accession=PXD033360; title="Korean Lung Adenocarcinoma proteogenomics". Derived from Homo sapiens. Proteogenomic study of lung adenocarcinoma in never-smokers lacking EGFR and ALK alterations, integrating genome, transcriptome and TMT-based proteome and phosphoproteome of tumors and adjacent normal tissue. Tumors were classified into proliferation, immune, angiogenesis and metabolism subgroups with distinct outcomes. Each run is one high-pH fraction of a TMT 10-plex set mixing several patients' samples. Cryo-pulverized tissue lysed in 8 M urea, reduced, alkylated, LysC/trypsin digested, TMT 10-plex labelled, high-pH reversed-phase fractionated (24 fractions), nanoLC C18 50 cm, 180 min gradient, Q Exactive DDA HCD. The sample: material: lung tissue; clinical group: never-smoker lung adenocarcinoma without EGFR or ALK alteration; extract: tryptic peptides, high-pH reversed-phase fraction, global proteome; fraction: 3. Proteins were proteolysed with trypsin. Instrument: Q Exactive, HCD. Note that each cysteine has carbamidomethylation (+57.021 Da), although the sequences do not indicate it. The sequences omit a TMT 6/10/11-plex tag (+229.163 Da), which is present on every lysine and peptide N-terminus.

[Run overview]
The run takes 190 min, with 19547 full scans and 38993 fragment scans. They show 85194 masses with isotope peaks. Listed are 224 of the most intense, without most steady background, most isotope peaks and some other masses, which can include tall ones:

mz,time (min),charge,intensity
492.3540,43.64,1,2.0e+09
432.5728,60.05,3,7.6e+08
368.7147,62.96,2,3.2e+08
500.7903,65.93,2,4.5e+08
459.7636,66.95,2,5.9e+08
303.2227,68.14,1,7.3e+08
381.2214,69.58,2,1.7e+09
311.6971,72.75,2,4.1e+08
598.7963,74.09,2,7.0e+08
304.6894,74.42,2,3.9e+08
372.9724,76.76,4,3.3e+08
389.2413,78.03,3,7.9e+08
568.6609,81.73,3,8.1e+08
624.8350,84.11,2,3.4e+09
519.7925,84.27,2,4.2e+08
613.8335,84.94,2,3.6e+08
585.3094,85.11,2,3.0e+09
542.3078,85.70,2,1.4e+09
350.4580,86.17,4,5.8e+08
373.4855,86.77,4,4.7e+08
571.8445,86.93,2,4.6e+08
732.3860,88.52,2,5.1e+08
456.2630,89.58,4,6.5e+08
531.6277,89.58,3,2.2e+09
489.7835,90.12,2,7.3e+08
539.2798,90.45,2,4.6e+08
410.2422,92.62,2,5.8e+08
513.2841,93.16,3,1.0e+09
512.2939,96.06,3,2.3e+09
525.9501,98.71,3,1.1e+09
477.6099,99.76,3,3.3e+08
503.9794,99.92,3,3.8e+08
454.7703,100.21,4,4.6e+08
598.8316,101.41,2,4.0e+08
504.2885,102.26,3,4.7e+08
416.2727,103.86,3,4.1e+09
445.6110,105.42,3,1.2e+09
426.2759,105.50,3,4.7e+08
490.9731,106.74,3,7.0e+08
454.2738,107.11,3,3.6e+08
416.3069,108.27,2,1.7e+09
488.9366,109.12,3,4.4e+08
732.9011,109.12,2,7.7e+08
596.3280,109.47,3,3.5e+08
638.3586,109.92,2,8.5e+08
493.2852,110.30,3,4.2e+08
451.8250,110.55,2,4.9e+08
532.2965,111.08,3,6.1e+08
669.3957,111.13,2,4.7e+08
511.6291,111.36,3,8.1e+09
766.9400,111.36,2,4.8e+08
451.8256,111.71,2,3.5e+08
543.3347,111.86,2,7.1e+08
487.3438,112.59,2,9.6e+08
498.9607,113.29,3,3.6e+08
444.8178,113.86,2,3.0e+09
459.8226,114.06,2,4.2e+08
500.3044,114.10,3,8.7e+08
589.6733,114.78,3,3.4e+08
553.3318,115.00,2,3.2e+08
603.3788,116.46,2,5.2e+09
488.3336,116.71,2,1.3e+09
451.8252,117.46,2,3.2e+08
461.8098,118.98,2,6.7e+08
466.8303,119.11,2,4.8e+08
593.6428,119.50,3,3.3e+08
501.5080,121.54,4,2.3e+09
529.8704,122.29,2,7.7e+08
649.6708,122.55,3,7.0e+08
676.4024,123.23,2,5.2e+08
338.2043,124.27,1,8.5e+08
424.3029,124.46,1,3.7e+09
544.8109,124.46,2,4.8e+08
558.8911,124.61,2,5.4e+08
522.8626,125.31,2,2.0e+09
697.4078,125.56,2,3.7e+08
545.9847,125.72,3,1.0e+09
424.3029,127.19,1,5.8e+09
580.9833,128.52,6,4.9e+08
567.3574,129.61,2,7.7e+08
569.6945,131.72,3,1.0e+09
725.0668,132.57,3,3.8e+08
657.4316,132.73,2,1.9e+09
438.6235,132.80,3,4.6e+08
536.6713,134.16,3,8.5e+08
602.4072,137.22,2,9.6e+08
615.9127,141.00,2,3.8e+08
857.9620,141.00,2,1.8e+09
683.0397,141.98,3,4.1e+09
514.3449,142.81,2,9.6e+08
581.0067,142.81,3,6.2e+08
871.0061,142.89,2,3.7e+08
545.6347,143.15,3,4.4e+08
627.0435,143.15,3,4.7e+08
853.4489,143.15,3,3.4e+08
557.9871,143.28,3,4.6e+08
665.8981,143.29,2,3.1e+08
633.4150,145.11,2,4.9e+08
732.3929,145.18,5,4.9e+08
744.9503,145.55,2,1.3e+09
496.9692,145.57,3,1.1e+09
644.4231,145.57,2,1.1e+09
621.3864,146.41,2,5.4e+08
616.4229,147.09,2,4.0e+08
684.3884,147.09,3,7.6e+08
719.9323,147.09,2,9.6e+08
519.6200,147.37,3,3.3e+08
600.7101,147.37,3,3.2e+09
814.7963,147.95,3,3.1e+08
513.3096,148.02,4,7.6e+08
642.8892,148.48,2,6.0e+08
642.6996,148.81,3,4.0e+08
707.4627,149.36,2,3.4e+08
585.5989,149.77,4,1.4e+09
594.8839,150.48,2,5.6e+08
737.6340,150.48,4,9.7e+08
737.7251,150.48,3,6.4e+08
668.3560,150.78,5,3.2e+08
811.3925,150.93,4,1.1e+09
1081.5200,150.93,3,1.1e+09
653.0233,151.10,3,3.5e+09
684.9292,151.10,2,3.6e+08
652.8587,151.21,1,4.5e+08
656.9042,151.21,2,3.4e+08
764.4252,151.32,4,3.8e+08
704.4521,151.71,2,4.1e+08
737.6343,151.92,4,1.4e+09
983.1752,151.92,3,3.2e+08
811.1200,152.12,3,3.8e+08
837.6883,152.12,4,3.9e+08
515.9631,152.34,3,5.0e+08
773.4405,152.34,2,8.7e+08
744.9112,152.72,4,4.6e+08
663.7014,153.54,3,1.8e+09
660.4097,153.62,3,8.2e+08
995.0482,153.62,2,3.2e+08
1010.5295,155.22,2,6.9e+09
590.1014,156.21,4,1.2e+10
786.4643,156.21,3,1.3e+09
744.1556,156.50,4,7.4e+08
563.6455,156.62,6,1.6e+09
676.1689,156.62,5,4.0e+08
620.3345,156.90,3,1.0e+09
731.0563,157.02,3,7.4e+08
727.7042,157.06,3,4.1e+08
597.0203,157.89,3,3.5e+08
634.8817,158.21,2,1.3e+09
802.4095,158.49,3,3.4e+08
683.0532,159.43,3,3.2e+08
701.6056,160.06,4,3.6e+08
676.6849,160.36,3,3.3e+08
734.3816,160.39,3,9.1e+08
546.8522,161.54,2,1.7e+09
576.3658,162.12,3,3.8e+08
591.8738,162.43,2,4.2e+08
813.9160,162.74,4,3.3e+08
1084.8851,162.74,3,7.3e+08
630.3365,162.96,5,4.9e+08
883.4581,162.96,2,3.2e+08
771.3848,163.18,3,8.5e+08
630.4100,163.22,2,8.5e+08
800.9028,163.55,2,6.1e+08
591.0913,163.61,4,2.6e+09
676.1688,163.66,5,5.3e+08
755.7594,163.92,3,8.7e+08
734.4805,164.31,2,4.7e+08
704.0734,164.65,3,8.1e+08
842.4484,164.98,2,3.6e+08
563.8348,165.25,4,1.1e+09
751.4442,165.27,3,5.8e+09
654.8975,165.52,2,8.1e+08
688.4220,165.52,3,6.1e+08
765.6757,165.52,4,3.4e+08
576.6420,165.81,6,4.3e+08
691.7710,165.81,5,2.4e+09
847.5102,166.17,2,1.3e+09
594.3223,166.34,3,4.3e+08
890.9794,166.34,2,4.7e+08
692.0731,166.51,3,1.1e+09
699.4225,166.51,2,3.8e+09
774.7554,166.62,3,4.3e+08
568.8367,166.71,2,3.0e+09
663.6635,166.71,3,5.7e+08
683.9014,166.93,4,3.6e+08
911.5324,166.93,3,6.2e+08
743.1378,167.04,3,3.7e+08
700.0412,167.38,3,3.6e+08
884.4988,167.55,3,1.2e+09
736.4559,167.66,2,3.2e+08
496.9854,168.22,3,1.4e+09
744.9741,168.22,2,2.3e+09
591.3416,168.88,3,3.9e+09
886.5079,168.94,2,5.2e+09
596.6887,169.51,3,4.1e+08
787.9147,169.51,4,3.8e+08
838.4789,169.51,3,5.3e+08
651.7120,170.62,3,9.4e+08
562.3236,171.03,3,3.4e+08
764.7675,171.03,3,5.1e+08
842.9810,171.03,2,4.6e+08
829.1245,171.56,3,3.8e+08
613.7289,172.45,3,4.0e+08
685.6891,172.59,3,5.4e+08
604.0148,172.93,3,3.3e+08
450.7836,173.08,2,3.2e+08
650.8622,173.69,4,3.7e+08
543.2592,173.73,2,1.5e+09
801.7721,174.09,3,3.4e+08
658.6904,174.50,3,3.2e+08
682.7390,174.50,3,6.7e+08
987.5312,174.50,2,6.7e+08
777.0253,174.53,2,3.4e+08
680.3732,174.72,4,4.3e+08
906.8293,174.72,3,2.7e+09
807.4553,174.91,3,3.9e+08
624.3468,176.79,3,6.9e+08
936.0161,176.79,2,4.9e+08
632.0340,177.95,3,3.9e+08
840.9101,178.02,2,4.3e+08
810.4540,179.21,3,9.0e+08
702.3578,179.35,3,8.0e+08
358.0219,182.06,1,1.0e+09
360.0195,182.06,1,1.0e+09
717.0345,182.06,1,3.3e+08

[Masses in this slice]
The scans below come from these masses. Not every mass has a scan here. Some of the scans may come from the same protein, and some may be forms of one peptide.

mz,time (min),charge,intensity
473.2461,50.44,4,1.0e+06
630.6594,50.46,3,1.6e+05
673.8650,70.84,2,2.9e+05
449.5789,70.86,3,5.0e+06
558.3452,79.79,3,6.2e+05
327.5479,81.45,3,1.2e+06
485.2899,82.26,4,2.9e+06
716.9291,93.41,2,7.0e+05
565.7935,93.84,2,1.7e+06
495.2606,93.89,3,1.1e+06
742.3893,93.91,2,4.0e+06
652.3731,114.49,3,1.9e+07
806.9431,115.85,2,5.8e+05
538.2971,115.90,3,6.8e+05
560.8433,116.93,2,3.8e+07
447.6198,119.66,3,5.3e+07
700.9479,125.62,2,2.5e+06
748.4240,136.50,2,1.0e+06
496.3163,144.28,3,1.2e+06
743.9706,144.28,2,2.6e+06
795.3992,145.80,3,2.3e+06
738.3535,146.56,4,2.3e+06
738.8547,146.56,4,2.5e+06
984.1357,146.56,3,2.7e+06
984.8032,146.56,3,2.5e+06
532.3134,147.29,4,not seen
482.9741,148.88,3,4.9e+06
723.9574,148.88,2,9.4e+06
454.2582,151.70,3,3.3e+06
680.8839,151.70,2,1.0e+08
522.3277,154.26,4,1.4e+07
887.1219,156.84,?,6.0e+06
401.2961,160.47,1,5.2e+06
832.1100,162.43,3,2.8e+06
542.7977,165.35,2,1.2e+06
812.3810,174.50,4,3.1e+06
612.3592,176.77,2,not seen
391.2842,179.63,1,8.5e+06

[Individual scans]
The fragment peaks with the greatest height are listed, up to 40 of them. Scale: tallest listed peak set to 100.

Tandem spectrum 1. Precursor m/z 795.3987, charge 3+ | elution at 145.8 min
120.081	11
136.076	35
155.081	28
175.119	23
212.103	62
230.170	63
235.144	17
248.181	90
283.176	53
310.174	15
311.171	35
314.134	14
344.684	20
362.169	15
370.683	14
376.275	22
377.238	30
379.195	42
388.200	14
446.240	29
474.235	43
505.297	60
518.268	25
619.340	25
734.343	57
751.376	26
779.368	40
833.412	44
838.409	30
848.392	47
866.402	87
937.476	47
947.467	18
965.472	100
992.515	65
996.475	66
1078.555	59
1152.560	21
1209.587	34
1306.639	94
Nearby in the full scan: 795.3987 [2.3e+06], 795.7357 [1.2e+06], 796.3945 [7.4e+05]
Fragment annotation:
ion	m/z
b6	965.47
y12	1306.64
b5	866.40
y8	996.48
tag ion	230.17
int(PGG)	212.10
b2	505.30
b7	1078.56
y6	734.34
b5-H2O	848.39
a6	937.48
y7	833.41
int(PGGVY)	474.24
b4	779.37
int(PGGV)	311.17
immonium Y	136.08
y11	1209.59
a5	838.41
b1	377.24
int(PG)	155.08
a4	751.38
b3	619.34
y4	518.27
y1	175.12
y10	1152.56
b6-H2O	947.47
immonium F	120.08
Suggested sequence: FQNCSVLPGGVYVSETQNR
Posterior probability: 99%
Source protein: Nuclear pore complex protein Nup160 (NUP160, Q12769)

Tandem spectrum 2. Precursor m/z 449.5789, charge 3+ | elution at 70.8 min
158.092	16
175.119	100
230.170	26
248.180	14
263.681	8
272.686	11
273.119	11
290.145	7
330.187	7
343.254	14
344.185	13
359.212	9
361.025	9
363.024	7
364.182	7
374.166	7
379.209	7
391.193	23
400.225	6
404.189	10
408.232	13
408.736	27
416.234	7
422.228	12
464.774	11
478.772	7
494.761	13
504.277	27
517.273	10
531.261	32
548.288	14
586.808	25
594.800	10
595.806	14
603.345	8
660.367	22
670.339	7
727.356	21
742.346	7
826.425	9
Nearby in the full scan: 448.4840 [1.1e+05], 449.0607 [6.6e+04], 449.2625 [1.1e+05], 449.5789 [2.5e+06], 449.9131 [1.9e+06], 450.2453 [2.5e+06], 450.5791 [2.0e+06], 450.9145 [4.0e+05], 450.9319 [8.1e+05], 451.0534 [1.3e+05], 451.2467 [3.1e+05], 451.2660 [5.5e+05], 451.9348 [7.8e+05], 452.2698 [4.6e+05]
Fragment annotation:
ion	m/z
y1	175.12
b3	531.26
y4	504.28
y7++	408.74
tag ion	230.17
b9++	586.81
y3	391.19
y6	660.37
b5-NH3	727.36
y1-NH3	158.09
b4++	344.19
y9++	494.76
b6++	422.23
y2-NH3	273.12
b6-NH3	826.43
b1	359.21
y5	603.35
b4-NH3	670.34
b7++	478.77
y2	290.15
y3-NH3	374.17
b2	416.23
b5-NH3++	364.18
y7-NH3++	400.23
Suggested sequence: EGDRGVITDR
Posterior probability: 99%
Source protein: SAFB-like transcription modulator (SLTM, Q9NWH9)

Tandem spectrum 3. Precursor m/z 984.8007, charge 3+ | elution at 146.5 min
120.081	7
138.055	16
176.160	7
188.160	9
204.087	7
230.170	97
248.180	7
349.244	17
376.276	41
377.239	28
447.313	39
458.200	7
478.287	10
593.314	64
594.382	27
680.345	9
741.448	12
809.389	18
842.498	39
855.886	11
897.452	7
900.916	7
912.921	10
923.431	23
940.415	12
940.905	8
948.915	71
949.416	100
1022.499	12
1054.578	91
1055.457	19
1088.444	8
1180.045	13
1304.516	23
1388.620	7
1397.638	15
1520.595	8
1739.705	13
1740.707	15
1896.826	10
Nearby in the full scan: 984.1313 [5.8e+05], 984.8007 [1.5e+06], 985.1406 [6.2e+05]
Fragment annotation:
ion	m/z
b14++ M+1	949.42
tag ion	230.17
y7	1054.58
b14++	948.92
b3	593.31
y1	376.28
y5	842.50
y2	447.31
b1	377.24
y3	594.38
b6	923.43
b5	809.39
a1	349.24
b7	1022.50
y4	741.45
b12++	855.89
b14	1896.83
b2	478.29
b4	680.35
immonium F	120.08
int(RDAD)	458.20
Suggested sequence: FTDSENVCQERDADPDTFFAK isolated at M+2
Posterior probability: 95%
Source protein: Afamin (AFM, P43652)

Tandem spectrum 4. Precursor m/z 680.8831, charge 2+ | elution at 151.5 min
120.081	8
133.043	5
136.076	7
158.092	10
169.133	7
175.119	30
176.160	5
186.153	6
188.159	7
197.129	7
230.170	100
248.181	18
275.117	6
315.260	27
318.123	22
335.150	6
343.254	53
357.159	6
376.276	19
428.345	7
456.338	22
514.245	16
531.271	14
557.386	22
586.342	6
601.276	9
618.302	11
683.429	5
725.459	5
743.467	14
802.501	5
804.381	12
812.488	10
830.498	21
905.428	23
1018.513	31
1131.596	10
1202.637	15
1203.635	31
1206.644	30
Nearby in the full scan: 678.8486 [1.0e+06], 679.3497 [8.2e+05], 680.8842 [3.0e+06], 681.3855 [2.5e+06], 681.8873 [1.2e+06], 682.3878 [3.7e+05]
Fragment annotation:
ion	m/z
tag ion	230.17
b1	343.25
y8	1018.51
y1	175.12
a1	315.26
y7	905.43
b2	456.34
b3	557.39
y2-NH3	318.12
b5	830.50
y4-NH3	514.25
y4	531.27
b4	743.47
y6	804.38
y5	618.30
b5-H2O	812.49
y1-NH3	158.09
y5-NH3	601.28
int(PV-CO)	169.13
int(PV)	197.13
a2	428.35
y2	335.15
int(PVC)	357.16
immonium C(cam)	133.04
b4-H2O	725.46
a5	802.50
Suggested sequence: LITWSPVCR
Posterior probability: 99%
Source protein: Glutathione peroxidase 1 (GPX1, P07203)

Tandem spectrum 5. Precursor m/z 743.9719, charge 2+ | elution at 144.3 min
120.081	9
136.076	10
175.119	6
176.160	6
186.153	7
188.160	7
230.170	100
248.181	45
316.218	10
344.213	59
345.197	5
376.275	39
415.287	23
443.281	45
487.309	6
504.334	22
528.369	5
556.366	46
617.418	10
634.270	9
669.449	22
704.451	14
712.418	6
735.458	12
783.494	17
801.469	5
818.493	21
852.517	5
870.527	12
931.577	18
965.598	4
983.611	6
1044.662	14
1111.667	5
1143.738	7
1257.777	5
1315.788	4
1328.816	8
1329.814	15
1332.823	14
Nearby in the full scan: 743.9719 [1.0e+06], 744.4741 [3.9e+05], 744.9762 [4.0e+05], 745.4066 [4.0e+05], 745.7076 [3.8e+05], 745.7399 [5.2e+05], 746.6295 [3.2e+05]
Fragment annotation:
ion	m/z
tag ion	230.17
b1	344.21
b3	556.37
b2	443.28
y1	376.28
a2	415.29
y2	504.33
b4	669.45
y5	818.49
y6	931.58
b5	783.49
y4	704.45
y7	1044.66
b6	870.53
precursor-NH3++	735.46
y3	617.42
a1	316.22
y8	1143.74
b7	983.61
y2-NH3	487.31
a3	528.37
b6-H2O	852.52
y5-NH3	801.47
b8	1111.67
b7-H2O	965.60
Suggested sequence: NVLLNSLQK
Posterior probability: 99%
Source protein: Biorientation of chromosomes in cell division protein 1-like 1 (BOD1L1, Q8NFC6)

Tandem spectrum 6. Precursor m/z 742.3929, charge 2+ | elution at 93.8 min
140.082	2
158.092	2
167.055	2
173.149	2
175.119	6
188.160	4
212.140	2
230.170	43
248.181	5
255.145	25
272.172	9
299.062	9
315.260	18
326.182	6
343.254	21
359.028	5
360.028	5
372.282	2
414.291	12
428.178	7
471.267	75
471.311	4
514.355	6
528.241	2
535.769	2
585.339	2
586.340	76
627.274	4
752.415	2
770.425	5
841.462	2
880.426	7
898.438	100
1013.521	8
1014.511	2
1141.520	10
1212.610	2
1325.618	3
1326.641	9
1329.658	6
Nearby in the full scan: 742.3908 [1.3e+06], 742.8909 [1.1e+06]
Fragment annotation:
ion	m/z
y10	898.44
b4	586.34
y5	471.27
tag ion	230.17
y2-NH3	255.15
b1	343.25
a1	315.26
b2	414.29
y13	1141.52
y2	272.17
y10-H2O	880.43
int(PSAGD)	428.18
y3-NH3	326.18
y1	175.12
b6	770.43
b3	471.31
b12	1212.61
y1-NH3	158.09
b7	841.46
b6-H2O	752.42
Suggested sequence: LAGDPSAGDGAAPR
Posterior probability: 90%
Source protein: Chronophin (PDXP, Q96GD0)

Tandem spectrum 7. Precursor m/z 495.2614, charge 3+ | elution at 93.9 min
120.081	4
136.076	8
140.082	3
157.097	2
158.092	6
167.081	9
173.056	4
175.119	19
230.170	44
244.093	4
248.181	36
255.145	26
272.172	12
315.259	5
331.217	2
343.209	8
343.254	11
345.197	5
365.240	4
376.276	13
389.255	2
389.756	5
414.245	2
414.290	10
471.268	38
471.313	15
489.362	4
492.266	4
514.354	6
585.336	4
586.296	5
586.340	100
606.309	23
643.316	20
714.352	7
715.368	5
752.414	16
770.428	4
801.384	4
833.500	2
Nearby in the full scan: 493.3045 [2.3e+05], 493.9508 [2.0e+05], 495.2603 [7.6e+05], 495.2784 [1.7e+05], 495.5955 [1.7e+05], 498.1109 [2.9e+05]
The same neutral mass as scan 6, at another charge and at about the same time. Shared peaks include that scan's b1, b2, b3, b4, b6, y1, y2 and y5.
Fragment annotation:
ion	m/z
b4	586.34
tag ion	230.17
y5	471.27
y2-NH3	255.15
y7	643.32
y1	175.12
b6-H2O	752.41
b3	471.31
y2	272.17
b1	343.25
b2	414.29
y3	343.21
y8	714.35
y1-NH3	158.09
y6	586.30
a1	315.26
b6	770.43
int(AGD)	244.09
int(GD)	173.06
y9	801.38
y4	414.25
Suggested sequence: LAGDPSAGDGAAPR
Posterior probability: 99%
Source protein: Chronophin (PDXP, Q96GD0)

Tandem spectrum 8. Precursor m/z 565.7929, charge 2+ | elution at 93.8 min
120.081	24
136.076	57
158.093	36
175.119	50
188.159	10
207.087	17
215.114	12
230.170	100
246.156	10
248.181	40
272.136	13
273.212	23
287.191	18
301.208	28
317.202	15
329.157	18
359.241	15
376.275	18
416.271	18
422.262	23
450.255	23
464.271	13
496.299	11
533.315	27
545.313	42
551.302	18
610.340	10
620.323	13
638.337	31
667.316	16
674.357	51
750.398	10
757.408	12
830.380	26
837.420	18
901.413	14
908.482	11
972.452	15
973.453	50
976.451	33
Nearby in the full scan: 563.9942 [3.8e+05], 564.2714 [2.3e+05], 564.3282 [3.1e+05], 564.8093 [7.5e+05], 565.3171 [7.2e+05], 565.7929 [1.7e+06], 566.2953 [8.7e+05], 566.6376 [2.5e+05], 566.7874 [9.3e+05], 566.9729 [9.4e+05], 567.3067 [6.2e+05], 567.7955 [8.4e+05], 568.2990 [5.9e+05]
Fragment annotation:
ion	m/z
tag ion	230.17
immonium Y	136.08
y1	175.12
y1-NH3	158.09
b4	638.34
b1	301.21
y8	830.38
immonium F	120.08
a1	273.21
b3	551.30
y4-NH3	329.16
y7	667.32
y3-NH3	272.14
b4-H2O	620.32
b2	464.27
y2-NH3	215.11
a4	610.34
Suggested sequence: AYSSFGGGR
Posterior probability: 99%
Source protein: Eukaryotic translation initiation factor 4H (EIF4H, Q15056)

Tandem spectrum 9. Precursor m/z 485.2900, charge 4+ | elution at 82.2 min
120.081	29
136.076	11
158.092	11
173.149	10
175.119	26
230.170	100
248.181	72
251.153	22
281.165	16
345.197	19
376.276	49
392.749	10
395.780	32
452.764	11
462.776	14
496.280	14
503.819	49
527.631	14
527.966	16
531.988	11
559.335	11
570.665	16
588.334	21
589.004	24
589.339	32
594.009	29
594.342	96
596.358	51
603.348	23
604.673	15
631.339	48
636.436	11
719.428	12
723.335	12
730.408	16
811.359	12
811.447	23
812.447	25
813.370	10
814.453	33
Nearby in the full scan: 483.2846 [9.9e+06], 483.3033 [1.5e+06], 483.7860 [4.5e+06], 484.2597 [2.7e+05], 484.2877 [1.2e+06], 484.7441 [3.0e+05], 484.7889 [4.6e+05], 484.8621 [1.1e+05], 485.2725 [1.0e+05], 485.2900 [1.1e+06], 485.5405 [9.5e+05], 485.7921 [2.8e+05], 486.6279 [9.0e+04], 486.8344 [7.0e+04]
Fragment annotation:
ion	m/z
tag ion	230.17
y7++	596.36
y5++	503.82
y1	376.28
b3-NH3	631.34
y3++	395.78
immonium F	120.08
b2++	251.15
b1	345.20
b4-NH3	730.41
y9++	719.43
y10+++	531.99
y6-NH3++	559.34
Suggested sequence: DRFVGQSEGKK
Posterior probability: 99%
Source protein: SAFB-like transcription modulator (SLTM, Q9NWH9)

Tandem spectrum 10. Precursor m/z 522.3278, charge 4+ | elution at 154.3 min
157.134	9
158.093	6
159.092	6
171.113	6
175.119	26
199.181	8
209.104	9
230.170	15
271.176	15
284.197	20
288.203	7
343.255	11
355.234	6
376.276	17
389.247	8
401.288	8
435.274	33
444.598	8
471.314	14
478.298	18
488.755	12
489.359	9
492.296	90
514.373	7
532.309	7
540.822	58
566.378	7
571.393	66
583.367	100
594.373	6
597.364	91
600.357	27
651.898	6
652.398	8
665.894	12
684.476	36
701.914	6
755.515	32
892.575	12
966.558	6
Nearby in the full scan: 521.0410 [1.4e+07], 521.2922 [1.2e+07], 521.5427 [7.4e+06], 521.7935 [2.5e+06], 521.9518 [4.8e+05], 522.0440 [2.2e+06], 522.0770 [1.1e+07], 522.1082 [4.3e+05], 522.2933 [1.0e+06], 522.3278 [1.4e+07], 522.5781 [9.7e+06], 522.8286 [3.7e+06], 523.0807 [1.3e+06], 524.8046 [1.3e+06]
Fragment annotation:
ion	m/z
b8++	597.36
b6++	492.30
y5	571.39
b7++	540.82
y6	684.48
b5++	435.27
y7	755.52
b3	600.36
y1	175.12
int(IGL)	284.20
tag ion	230.17
y2-NH3	271.18
b2	471.31
b9++	665.89
y8	892.58
b1	343.26
int(HA)	209.10
y3	401.29
y2	288.20
y4	514.37
b7-NH3++	532.31
int(IG)	171.11
y1-NH3	158.09
int(AIGL)	355.23
b6-NH3	966.56
Suggested sequence: LQEIRNPIHAIGLLIR isolated at M+1
Posterior probability: 99%
Source protein: Nuclear pore complex protein Nup160 (NUP160, Q12769)

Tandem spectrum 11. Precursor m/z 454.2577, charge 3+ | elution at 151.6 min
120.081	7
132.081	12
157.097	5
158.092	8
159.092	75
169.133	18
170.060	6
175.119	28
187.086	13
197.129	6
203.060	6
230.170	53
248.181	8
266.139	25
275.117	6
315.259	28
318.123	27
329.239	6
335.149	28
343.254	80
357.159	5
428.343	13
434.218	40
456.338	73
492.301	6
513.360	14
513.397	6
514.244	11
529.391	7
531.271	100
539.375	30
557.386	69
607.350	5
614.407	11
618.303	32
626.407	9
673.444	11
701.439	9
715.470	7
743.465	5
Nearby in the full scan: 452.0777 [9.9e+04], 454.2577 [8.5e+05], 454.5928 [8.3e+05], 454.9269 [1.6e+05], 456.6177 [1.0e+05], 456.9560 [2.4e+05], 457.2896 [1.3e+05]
Same neutral mass as scan 4, at another charge and at about the same time. Shared peaks include that scan's b1, b2, b3, b4, y1, y2, y4 and y5.
Fragment annotation:
ion	m/z
y4	531.27
b1	343.25
immonium W	159.09
b2	456.34
b3	557.39
tag ion	230.17
y3	434.22
y5	618.30
b3-H2O	539.38
y1	175.12
a1	315.26
y2	335.15
y2-NH3	318.12
y4++	266.14
int(PV-CO)	169.13
a2	428.34
y4-NH3	514.24
y1-NH3	158.09
a3	529.39
a4	715.47
int(PV)	197.13
int(PVC)	357.16
b4	743.47
Suggested sequence: LITWSPVCR
Posterior probability: 99%
Source protein: Glutathione peroxidase 1 (GPX1, P07203)

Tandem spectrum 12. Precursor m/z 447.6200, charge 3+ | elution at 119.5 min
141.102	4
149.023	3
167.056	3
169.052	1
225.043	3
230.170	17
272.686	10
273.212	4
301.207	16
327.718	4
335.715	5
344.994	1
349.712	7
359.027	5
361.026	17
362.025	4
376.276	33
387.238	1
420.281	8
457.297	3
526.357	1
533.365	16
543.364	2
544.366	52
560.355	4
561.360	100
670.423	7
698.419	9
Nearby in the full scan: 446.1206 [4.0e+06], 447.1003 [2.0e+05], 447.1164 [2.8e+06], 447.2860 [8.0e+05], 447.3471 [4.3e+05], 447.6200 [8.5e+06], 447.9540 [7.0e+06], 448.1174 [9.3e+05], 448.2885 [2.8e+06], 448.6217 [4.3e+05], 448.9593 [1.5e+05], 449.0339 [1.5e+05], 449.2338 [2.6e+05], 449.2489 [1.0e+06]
Fragment annotation:
ion	m/z
b3	561.36
y3	544.37
y1	376.28
tag ion	230.17
b1	301.21
a3	533.37
y3++	272.69
b4	698.42
a2	420.28
b4++	349.71
a4	670.42
a1	273.21
y3-H2O	526.36
Suggested sequence: AFLHVPAK
Posterior probability: 98%
Source protein: Nidogen-1 (NID1, P14543)

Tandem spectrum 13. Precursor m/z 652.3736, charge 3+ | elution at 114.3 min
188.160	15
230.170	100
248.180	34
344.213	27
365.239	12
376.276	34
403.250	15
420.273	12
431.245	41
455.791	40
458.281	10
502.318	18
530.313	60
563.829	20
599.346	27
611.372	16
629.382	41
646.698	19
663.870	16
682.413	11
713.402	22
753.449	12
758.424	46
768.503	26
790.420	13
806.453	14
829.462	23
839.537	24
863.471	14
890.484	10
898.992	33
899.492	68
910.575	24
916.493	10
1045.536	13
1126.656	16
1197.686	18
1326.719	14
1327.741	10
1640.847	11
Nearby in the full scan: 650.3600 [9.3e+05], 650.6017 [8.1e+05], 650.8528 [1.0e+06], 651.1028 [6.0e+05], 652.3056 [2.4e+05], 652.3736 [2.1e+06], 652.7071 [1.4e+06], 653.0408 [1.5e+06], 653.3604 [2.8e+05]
Fragment annotation:
ion	m/z
tag ion	230.17
b4	530.31
b6	758.42
b3	431.25
y1	376.28
b2	344.21
y6++	599.35
y8++	713.40
precursor-NH3+++	646.70
a4	502.32
y6	1197.69
a3	403.25
y10++	806.45
b11++	790.42
Suggested sequence: GGSVDITKESM(ox)K
Posterior probability: 55%
Other candidates: none of these 45%
Source protein: Cardiomyopathy-associated protein 5 (CMYA5, Q8N3K9), if the peptide is right

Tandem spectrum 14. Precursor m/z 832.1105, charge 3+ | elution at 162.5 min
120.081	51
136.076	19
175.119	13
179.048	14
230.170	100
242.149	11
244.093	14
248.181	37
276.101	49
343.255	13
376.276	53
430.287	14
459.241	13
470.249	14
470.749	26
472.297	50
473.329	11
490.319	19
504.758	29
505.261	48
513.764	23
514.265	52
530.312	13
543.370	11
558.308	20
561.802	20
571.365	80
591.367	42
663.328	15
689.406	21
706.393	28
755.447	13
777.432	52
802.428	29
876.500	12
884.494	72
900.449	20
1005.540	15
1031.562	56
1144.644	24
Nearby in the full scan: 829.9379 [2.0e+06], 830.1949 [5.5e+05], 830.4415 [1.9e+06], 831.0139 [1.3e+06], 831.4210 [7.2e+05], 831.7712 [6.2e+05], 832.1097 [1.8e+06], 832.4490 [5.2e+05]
Fragment annotation:
ion	m/z
tag ion	230.17
b3	571.37
b6	884.49
b7	1031.56
y1	376.28
y5	777.43
immonium F	120.08
b2	472.30
y3	591.37
y4	706.39
b8	1144.64
y2	490.32
int(QD)	244.09
b5	755.45
b1	343.26
y6	876.50
int(LQ)	242.15
a3	543.37
Suggested sequence: LEVPSEFLQDETVADTNK isolated at M+1
Posterior probability: 99%
Source protein: Intraflagellar transport protein 81 homolog (IFT81, Q8WYA0)

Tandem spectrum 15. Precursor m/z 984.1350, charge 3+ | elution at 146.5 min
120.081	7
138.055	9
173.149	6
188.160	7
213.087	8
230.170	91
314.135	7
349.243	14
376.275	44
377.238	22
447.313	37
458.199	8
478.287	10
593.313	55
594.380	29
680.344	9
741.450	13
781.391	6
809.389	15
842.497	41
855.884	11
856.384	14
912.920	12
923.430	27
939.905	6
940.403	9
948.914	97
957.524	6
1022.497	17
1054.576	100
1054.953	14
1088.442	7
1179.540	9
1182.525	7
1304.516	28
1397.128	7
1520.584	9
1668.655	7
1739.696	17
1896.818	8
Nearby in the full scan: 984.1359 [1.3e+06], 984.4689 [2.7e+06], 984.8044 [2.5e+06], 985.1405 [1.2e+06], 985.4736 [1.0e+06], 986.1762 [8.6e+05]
Fragment annotation:
ion	m/z
y7	1054.58
b14++	948.91
tag ion	230.17
b3	593.31
y1	376.28
y5	842.50
y2	447.31
y3	594.38
b6	923.43
b1	377.24
b7	1022.50
b5	809.39
b16++	1054.95
a1	349.24
b12++ M+1	856.38
y4	741.45
b12++	855.88
b2	478.29
y18++	1179.54
b14-NH3++	940.40
b4	680.34
b14	1896.82
int(RDAD)	458.20
int(DP)	213.09
b8	1182.53
int(PDT)	314.14
immonium F	120.08
b14-H2O++	939.91
y6	957.52
a5	781.39
Suggested sequence: FTDSENVCQERDADPDTFFAK
Posterior probability: 99%
Source protein: Afamin (AFM, P43652)

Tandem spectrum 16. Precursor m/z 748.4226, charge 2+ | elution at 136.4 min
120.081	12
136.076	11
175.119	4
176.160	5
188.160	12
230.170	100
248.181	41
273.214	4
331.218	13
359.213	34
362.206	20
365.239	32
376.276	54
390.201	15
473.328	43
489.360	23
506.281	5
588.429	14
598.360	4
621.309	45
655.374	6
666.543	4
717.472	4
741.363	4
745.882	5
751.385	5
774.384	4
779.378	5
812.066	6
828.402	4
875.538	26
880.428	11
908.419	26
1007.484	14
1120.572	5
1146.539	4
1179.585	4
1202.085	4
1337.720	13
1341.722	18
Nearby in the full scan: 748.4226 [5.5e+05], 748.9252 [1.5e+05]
Fragment annotation:
ion	m/z
tag ion	230.17
y1	376.28
b3	621.31
b1	359.21
b6	908.42
y6	875.54
y2	489.36
b7	1007.48
y3	588.43
a1	331.22
immonium F	120.08
a6	880.43
b5	779.38
b8	1120.57
a5	751.39
b2	506.28
y4	717.47
Suggested sequence: EFDGTEVLK
Posterior probability: 99%
Source protein: Intraflagellar transport protein 81 homolog (IFT81, Q8WYA0)

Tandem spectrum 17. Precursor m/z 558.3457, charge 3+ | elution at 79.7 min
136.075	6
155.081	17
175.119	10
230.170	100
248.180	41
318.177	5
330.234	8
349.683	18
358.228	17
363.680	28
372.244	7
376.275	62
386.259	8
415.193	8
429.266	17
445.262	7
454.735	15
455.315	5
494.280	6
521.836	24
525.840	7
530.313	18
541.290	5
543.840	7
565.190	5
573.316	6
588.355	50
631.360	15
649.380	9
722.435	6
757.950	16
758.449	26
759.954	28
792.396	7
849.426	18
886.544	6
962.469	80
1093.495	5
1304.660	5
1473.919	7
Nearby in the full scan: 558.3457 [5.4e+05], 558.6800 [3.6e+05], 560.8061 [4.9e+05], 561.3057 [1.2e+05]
Fragment annotation:
ion	m/z
tag ion	230.17
y1	376.28
y3	588.36
y5++	521.84
b3	530.31
b1	358.23
b2	429.27
b4	631.36
b8++	649.38
a1	330.23
Suggested sequence: QATTPKPDK
Posterior probability: 99%
Source protein: Biorientation of chromosomes in cell division protein 1-like 1 (BOD1L1, Q8NFC6)

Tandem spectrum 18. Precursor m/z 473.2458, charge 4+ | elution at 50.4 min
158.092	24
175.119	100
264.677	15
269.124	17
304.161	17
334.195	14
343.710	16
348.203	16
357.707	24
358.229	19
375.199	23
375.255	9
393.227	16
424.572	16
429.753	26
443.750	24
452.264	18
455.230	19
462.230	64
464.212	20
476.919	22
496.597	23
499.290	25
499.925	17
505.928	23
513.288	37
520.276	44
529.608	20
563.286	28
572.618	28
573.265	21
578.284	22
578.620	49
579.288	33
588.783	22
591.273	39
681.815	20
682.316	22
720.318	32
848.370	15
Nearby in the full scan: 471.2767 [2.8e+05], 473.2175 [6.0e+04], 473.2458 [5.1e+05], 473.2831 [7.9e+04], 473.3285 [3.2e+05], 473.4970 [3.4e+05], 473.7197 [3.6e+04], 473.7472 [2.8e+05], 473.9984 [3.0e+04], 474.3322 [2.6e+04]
Fragment annotation:
ion	m/z
y1	175.12
y4	462.23
y5	591.27
b8-NH3++	513.29
y6	720.32
b14+++	572.62
b5++	357.71
b7++	443.75
y1-NH3	158.09
b12+++	505.93
y3	375.20
b11+++	476.92
y12++ M+1	682.32
y10++	588.78
y5-H2O	573.27
b13+++	529.61
y12++	681.82
b2	358.23
y2	304.16
b6++	393.23
b8+++	348.20
y7	848.37
b3++	264.68
Suggested sequence: AGR(me)GEATRQEESAER
Posterior probability: 90%
Source protein: Selenocysteine-specific elongation factor (EEFSEC, P57772)

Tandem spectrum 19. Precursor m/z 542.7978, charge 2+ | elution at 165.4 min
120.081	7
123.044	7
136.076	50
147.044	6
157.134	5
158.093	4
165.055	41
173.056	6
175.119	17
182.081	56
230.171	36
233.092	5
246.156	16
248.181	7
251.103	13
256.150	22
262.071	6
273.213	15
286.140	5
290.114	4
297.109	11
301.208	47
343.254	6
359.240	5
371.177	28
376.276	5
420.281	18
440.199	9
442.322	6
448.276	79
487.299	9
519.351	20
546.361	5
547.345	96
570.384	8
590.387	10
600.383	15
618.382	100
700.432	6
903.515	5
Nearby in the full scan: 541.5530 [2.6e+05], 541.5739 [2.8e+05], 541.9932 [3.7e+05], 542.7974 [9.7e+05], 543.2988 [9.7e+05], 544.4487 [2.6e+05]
Fragment annotation:
ion	m/z
b4	618.38
b3	547.35
b2	448.28
y1	182.08
immonium Y	136.08
b1	301.21
tag ion	230.17
a3	519.35
a2	420.28
a1	273.21
y2	297.11
a4	590.39
immonium F	120.08
int(GD)	173.06
int(IGD)	286.14
b7	903.52
Suggested sequence: AFVAIGDY
Posterior probability: 99%
Source protein: Small ribosomal subunit protein uS5 (RPS2, P15880)

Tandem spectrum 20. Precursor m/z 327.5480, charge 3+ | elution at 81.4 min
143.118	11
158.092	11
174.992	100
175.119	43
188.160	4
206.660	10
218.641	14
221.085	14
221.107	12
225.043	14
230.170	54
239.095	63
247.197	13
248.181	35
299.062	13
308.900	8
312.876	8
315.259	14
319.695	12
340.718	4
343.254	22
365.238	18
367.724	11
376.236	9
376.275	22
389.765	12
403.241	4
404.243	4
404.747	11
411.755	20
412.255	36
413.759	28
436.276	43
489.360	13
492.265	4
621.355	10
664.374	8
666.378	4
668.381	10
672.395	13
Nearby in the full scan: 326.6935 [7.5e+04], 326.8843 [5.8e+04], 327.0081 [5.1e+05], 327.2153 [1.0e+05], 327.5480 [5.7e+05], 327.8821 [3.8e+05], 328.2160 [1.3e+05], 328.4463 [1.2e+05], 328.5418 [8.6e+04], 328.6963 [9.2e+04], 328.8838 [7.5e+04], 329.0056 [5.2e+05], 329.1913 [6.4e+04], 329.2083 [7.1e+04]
Fragment annotation: -
Suggested sequence: no peptide assigned

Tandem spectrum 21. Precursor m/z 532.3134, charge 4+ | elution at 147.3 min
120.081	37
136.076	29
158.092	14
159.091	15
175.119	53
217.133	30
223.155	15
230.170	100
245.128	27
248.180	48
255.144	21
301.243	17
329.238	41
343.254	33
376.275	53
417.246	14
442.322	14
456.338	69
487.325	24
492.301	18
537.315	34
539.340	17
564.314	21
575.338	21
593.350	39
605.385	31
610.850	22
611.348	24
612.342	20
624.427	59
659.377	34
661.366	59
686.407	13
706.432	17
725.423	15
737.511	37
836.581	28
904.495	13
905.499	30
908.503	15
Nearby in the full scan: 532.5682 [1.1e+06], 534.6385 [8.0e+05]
Fragment annotation: -
Suggested sequence: no peptide assigned

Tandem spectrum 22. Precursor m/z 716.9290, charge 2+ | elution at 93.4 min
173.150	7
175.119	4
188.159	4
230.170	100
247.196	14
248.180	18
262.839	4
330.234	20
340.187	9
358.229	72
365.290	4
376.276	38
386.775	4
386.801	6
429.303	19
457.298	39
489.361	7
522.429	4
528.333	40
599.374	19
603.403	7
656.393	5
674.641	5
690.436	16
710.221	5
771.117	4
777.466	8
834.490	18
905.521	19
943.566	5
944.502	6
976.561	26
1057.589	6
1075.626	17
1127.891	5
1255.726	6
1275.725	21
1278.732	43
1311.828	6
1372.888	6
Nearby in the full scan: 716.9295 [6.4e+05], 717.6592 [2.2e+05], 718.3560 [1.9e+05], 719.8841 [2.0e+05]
Fragment annotation:
ion	m/z
tag ion	230.17
b1	358.23
b3	528.33
b2	457.30
y1	376.28
y8	976.56
a1	330.23
y7	905.52
b4	599.37
a2	429.30
y6	834.49
y9	1075.63
y4	690.44
y5	777.47
y2	489.36
y3	603.40
b8	944.50
b9	1057.59
b5	656.39
Suggested sequence: QVAAGSSNLK
Posterior probability: 99%
Source protein: Aldehyde dehydrogenase, mitochondrial (ALDH2, P05091)

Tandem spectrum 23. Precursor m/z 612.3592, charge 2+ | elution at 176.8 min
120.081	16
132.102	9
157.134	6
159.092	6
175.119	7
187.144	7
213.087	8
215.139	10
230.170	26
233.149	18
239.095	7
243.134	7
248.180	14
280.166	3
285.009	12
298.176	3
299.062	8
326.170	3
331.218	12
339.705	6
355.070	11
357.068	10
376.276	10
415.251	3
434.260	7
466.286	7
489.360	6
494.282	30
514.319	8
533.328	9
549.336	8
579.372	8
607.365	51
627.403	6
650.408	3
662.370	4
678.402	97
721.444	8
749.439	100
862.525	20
Fragment annotation:
ion	m/z
b5	749.44
b4	678.40
b3	607.37
b2	494.28
tag ion	230.17
b6	862.53
y2	233.15
b1	331.22
y2-H2O	215.14
y1	132.10
a3	579.37
a5	721.44
int(LE)	243.13
a2	466.29
a4	650.41
Suggested sequence: TYLAALETL
Posterior probability: 99%
Source protein: Aldehyde dehydrogenase, mitochondrial (ALDH2, P05091)

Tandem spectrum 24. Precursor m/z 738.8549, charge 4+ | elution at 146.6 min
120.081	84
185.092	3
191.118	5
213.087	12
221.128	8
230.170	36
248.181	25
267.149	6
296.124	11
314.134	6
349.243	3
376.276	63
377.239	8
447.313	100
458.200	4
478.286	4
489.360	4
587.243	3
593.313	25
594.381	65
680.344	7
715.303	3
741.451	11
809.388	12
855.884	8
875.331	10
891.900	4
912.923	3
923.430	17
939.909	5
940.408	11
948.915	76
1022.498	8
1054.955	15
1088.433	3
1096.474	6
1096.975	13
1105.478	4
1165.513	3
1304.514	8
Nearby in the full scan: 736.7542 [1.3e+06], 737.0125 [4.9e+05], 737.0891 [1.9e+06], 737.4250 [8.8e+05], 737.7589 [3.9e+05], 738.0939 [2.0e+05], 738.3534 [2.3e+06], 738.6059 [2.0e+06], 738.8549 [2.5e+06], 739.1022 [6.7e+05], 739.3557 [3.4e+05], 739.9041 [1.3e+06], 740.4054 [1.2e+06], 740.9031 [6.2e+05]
Fragment annotation:
ion	m/z
y2	447.31
immonium F	120.08
b14++	948.92
y3	594.38
y1	376.28
tag ion	230.17
b3	593.31
b6	923.43
b16++	1054.96
b17-NH3++	1096.98
int(DP)	213.09
b5	809.39
int(PDT-H2O)	296.12
b14-NH3++	940.41
y4	741.45
b7	1022.50
b1	377.24
b12++	855.88
b4	680.34
b17-H2O++	1096.47
int(PDT)	314.13
b14-H2O++	939.91
b2	478.29
int(RDAD)	458.20
b17++	1105.48
int(DP-CO)	185.09
a1	349.24
b8-NH3	1165.51
Suggested sequence: FTDSENVCQERDADPDTFFAK isolated at M+2
Posterior probability: 99%
Source protein: Afamin (AFM, P43652)

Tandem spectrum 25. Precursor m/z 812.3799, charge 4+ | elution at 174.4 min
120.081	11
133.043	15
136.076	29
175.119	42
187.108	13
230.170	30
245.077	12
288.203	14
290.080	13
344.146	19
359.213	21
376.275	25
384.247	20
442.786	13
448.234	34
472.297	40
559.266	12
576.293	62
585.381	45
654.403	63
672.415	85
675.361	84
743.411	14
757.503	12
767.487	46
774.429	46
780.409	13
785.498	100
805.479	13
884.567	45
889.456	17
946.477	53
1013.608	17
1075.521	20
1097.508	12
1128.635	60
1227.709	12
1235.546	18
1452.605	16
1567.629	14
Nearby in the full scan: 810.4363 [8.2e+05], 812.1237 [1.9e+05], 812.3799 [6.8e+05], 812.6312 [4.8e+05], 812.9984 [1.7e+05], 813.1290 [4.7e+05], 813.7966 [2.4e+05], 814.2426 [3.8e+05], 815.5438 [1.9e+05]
Fragment annotation:
ion	m/z
b5	785.50
b4	672.42
y5	675.36
b4-H2O	654.40
y4	576.29
b8	1128.64
y8	946.48
y6	774.43
b5-H2O	767.49
b3	585.38
b6	884.57
y1	175.12
b2	472.30
y3	448.23
tag ion	230.17
immonium Y	136.08
b1	359.21
y9	1075.52
int(VED)	344.15
y10	1235.55
b7	1013.61
y7	889.46
y12	1452.61
immonium C(cam)	133.04
y2	288.20
y13	1567.63
int(VS)	187.11
int(CE)	290.08
y4-NH3	559.27
a5	757.50
int(ED)	245.08
b9	1227.71
Suggested sequence: ELISLVEDVSSNYDGCCEGDVVQCIR isolated at M+1
Posterior probability: 98%
Source protein: Afamin (AFM, P43652)

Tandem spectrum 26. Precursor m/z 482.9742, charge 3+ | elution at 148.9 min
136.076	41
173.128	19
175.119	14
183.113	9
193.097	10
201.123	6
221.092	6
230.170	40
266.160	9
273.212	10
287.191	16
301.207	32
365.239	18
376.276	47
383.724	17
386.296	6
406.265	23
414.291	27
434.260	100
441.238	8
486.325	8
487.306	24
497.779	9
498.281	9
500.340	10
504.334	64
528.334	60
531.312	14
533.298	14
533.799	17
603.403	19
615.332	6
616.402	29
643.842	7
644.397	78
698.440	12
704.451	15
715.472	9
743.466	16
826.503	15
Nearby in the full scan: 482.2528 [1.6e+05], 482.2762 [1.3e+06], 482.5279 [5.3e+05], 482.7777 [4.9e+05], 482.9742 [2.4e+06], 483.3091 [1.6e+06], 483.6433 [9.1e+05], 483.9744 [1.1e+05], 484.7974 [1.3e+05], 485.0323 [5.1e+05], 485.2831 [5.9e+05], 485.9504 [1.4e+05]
Fragment annotation:
ion	m/z
b2	434.26
b4	644.40
y2	504.33
y1	376.28
tag ion	230.17
a4	616.40
y2-NH3	487.31
a2	406.27
int(VT-CO)	173.13
y3	603.40
b5	743.47
b1	287.19
y4	704.45
b6-H2O	826.50
b3	531.31
a5	715.47
int(VT-H2O)	183.11
y2-H2O	486.33
int(VT)	201.12
Suggested sequence: GFPLVTVQK
Posterior probability: 99%
Source protein: Leucyl-cystinyl aminopeptidase (LNPEP, Q9UIQ6)

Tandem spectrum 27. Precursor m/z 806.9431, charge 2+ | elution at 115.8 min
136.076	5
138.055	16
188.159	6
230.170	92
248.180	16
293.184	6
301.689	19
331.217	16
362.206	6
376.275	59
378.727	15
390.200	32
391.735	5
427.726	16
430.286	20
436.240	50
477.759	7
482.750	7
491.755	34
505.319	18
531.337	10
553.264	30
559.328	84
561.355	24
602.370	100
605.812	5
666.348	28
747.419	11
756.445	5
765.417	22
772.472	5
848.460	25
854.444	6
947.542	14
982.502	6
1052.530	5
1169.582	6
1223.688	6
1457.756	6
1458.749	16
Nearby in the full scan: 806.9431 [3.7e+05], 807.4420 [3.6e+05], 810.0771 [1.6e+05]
Fragment annotation:
ion	m/z
tag ion	230.17
y1	376.28
b1	390.20
b2	553.26
b3	666.35
y6	848.46
y3	561.36
b4	765.42
y7	947.54
y5	747.42
y9	1223.69
a1	362.21
immonium Y	136.08
b7	1052.53
Suggested sequence: CYLVTGEGQK
Posterior probability: 99%
Source protein: Nuclear pore complex protein Nup160 (NUP160, Q12769)

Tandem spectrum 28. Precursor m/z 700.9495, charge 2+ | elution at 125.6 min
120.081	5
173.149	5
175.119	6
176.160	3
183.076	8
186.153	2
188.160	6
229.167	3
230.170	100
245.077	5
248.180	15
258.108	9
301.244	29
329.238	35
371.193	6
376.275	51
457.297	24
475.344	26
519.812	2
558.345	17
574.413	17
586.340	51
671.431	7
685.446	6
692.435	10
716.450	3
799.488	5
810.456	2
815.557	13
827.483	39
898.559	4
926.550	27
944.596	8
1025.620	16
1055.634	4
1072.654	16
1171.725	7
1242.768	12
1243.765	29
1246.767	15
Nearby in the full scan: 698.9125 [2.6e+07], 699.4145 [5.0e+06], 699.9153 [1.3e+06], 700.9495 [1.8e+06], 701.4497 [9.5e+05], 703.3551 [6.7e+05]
Fragment annotation:
ion	m/z
tag ion	230.17
b3	586.34
y1	376.28
b5	827.48
b1	329.24
a1	301.24
b6	926.55
y2	475.34
b2	457.30
a3	558.35
y3	574.41
y7	1072.65
b7	1025.62
y5	815.56
precursor-NH3++	692.44
int(QE)	258.11
y6	944.60
y4-NH3	685.45
int(QEI)	371.19
a5	799.49
y7-NH3	1055.63
a6	898.56
b5-NH3	810.46
Suggested sequence: VQEIQVVK
Posterior probability: 99%
Source protein: Large ribosomal subunit protein bL19m (MRPL19, P49406)

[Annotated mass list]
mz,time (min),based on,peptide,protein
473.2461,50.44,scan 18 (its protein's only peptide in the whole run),AGR(me)GEATRQEESAER,EEFSEC (rests on one peptide)
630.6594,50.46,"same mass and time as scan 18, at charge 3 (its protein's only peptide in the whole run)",AGR(me)GEATRQEESAER,EEFSEC (rests on one peptide)
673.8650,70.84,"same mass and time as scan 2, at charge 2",EGDRGVITDR,SLTM
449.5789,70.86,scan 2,EGDRGVITDR,SLTM
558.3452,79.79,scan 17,QATTPKPDK,BOD1L1
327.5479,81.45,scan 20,no label,-
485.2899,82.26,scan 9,DRFVGQSEGKK,SLTM
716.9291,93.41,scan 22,QVAAGSSNLK,ALDH2
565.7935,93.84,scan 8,AYSSFGGGR,EIF4H
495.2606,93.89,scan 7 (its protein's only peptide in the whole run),LAGDPSAGDGAAPR,PDXP (rests on one peptide)
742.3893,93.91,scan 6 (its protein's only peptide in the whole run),LAGDPSAGDGAAPR,PDXP (rests on one peptide)
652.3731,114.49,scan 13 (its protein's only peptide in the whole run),GGSVDITKESM(ox)K (uncertain),"CMYA5, if the peptide is right (rests on one peptide)"
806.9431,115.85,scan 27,CYLVTGEGQK,NUP160
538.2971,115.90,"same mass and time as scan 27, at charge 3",CYLVTGEGQK,NUP160
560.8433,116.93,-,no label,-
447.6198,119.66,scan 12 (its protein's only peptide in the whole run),AFLHVPAK,NID1 (rests on one peptide)
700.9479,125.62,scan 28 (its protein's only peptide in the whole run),VQEIQVVK,MRPL19 (rests on one peptide)
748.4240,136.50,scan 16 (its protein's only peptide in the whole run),EFDGTEVLK,IFT81 (rests on one peptide)
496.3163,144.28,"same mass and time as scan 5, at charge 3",NVLLNSLQK,BOD1L1
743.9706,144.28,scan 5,NVLLNSLQK,BOD1L1
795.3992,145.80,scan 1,FQNCSVLPGGVYVSETQNR,NUP160
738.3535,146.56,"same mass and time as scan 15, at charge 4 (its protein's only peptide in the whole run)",FTDSENVCQERDADPDTFFAK,AFM (rests on one peptide)
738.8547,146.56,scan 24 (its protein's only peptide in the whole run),FTDSENVCQERDADPDTFFAK isolated at M+2,AFM (rests on one peptide)
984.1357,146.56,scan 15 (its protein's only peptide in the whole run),FTDSENVCQERDADPDTFFAK,AFM (rests on one peptide)
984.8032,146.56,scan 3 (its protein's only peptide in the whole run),FTDSENVCQERDADPDTFFAK isolated at M+2,AFM (rests on one peptide)
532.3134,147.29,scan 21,no label,-
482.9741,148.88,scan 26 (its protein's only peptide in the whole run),GFPLVTVQK,LNPEP (rests on one peptide)
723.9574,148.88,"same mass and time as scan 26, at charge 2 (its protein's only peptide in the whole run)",GFPLVTVQK,LNPEP (rests on one peptide)
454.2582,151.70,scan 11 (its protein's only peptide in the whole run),LITWSPVCR,GPX1 (rests on one peptide)
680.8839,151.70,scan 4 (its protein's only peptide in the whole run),LITWSPVCR,GPX1 (rests on one peptide)
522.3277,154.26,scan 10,LQEIRNPIHAIGLLIR isolated at M+1,NUP160
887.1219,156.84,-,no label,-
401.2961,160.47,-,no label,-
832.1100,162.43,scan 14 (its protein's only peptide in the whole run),LEVPSEFLQDETVADTNK isolated at M+1,IFT81 (rests on one peptide)
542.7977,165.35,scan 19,AFVAIGDY,RPS2
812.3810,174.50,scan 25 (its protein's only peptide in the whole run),ELISLVEDVSSNYDGCCEGDVVQCIR isolated at M+1,AFM (rests on one peptide)
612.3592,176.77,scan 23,TYLAALETL,ALDH2
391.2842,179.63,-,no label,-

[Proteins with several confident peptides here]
- Scans 1, 10 and 27: 3 peptides of Nuclear pore complex protein Nup160 (NUP160, Q12769). These scans cover residues 132-150, 662-677 and 916-925 of its 1436 residues.
- Scans 2 and 9: 2 peptides of SAFB-like transcription modulator (SLTM, Q9NWH9). These scans cover residues 794-804 and 931-940 of its 1034 residues.
- Scans 3, 15, 24 and 25: 2 peptides of Afamin (AFM, P43652). These scans cover residues 254-279 and 333-353 of its 599 residues.
- Scans 5 and 17: 2 peptides of Biorientation of chromosomes in cell division protein 1-like 1 (BOD1L1, Q8NFC6). These scans cover residues 935-943 and 2463-2471 of its 3051 residues.
- Scans 14 and 16: 2 peptides of Intraflagellar transport protein 81 homolog (IFT81, Q8WYA0). These scans cover residues 125-142 and 385-393 of its 676 residues.
- Scans 22 and 23: 2 peptides of Aldehyde dehydrogenase, mitochondrial (ALDH2, P05091). These scans cover residues 117-125 and 271-280 of its 517 residues.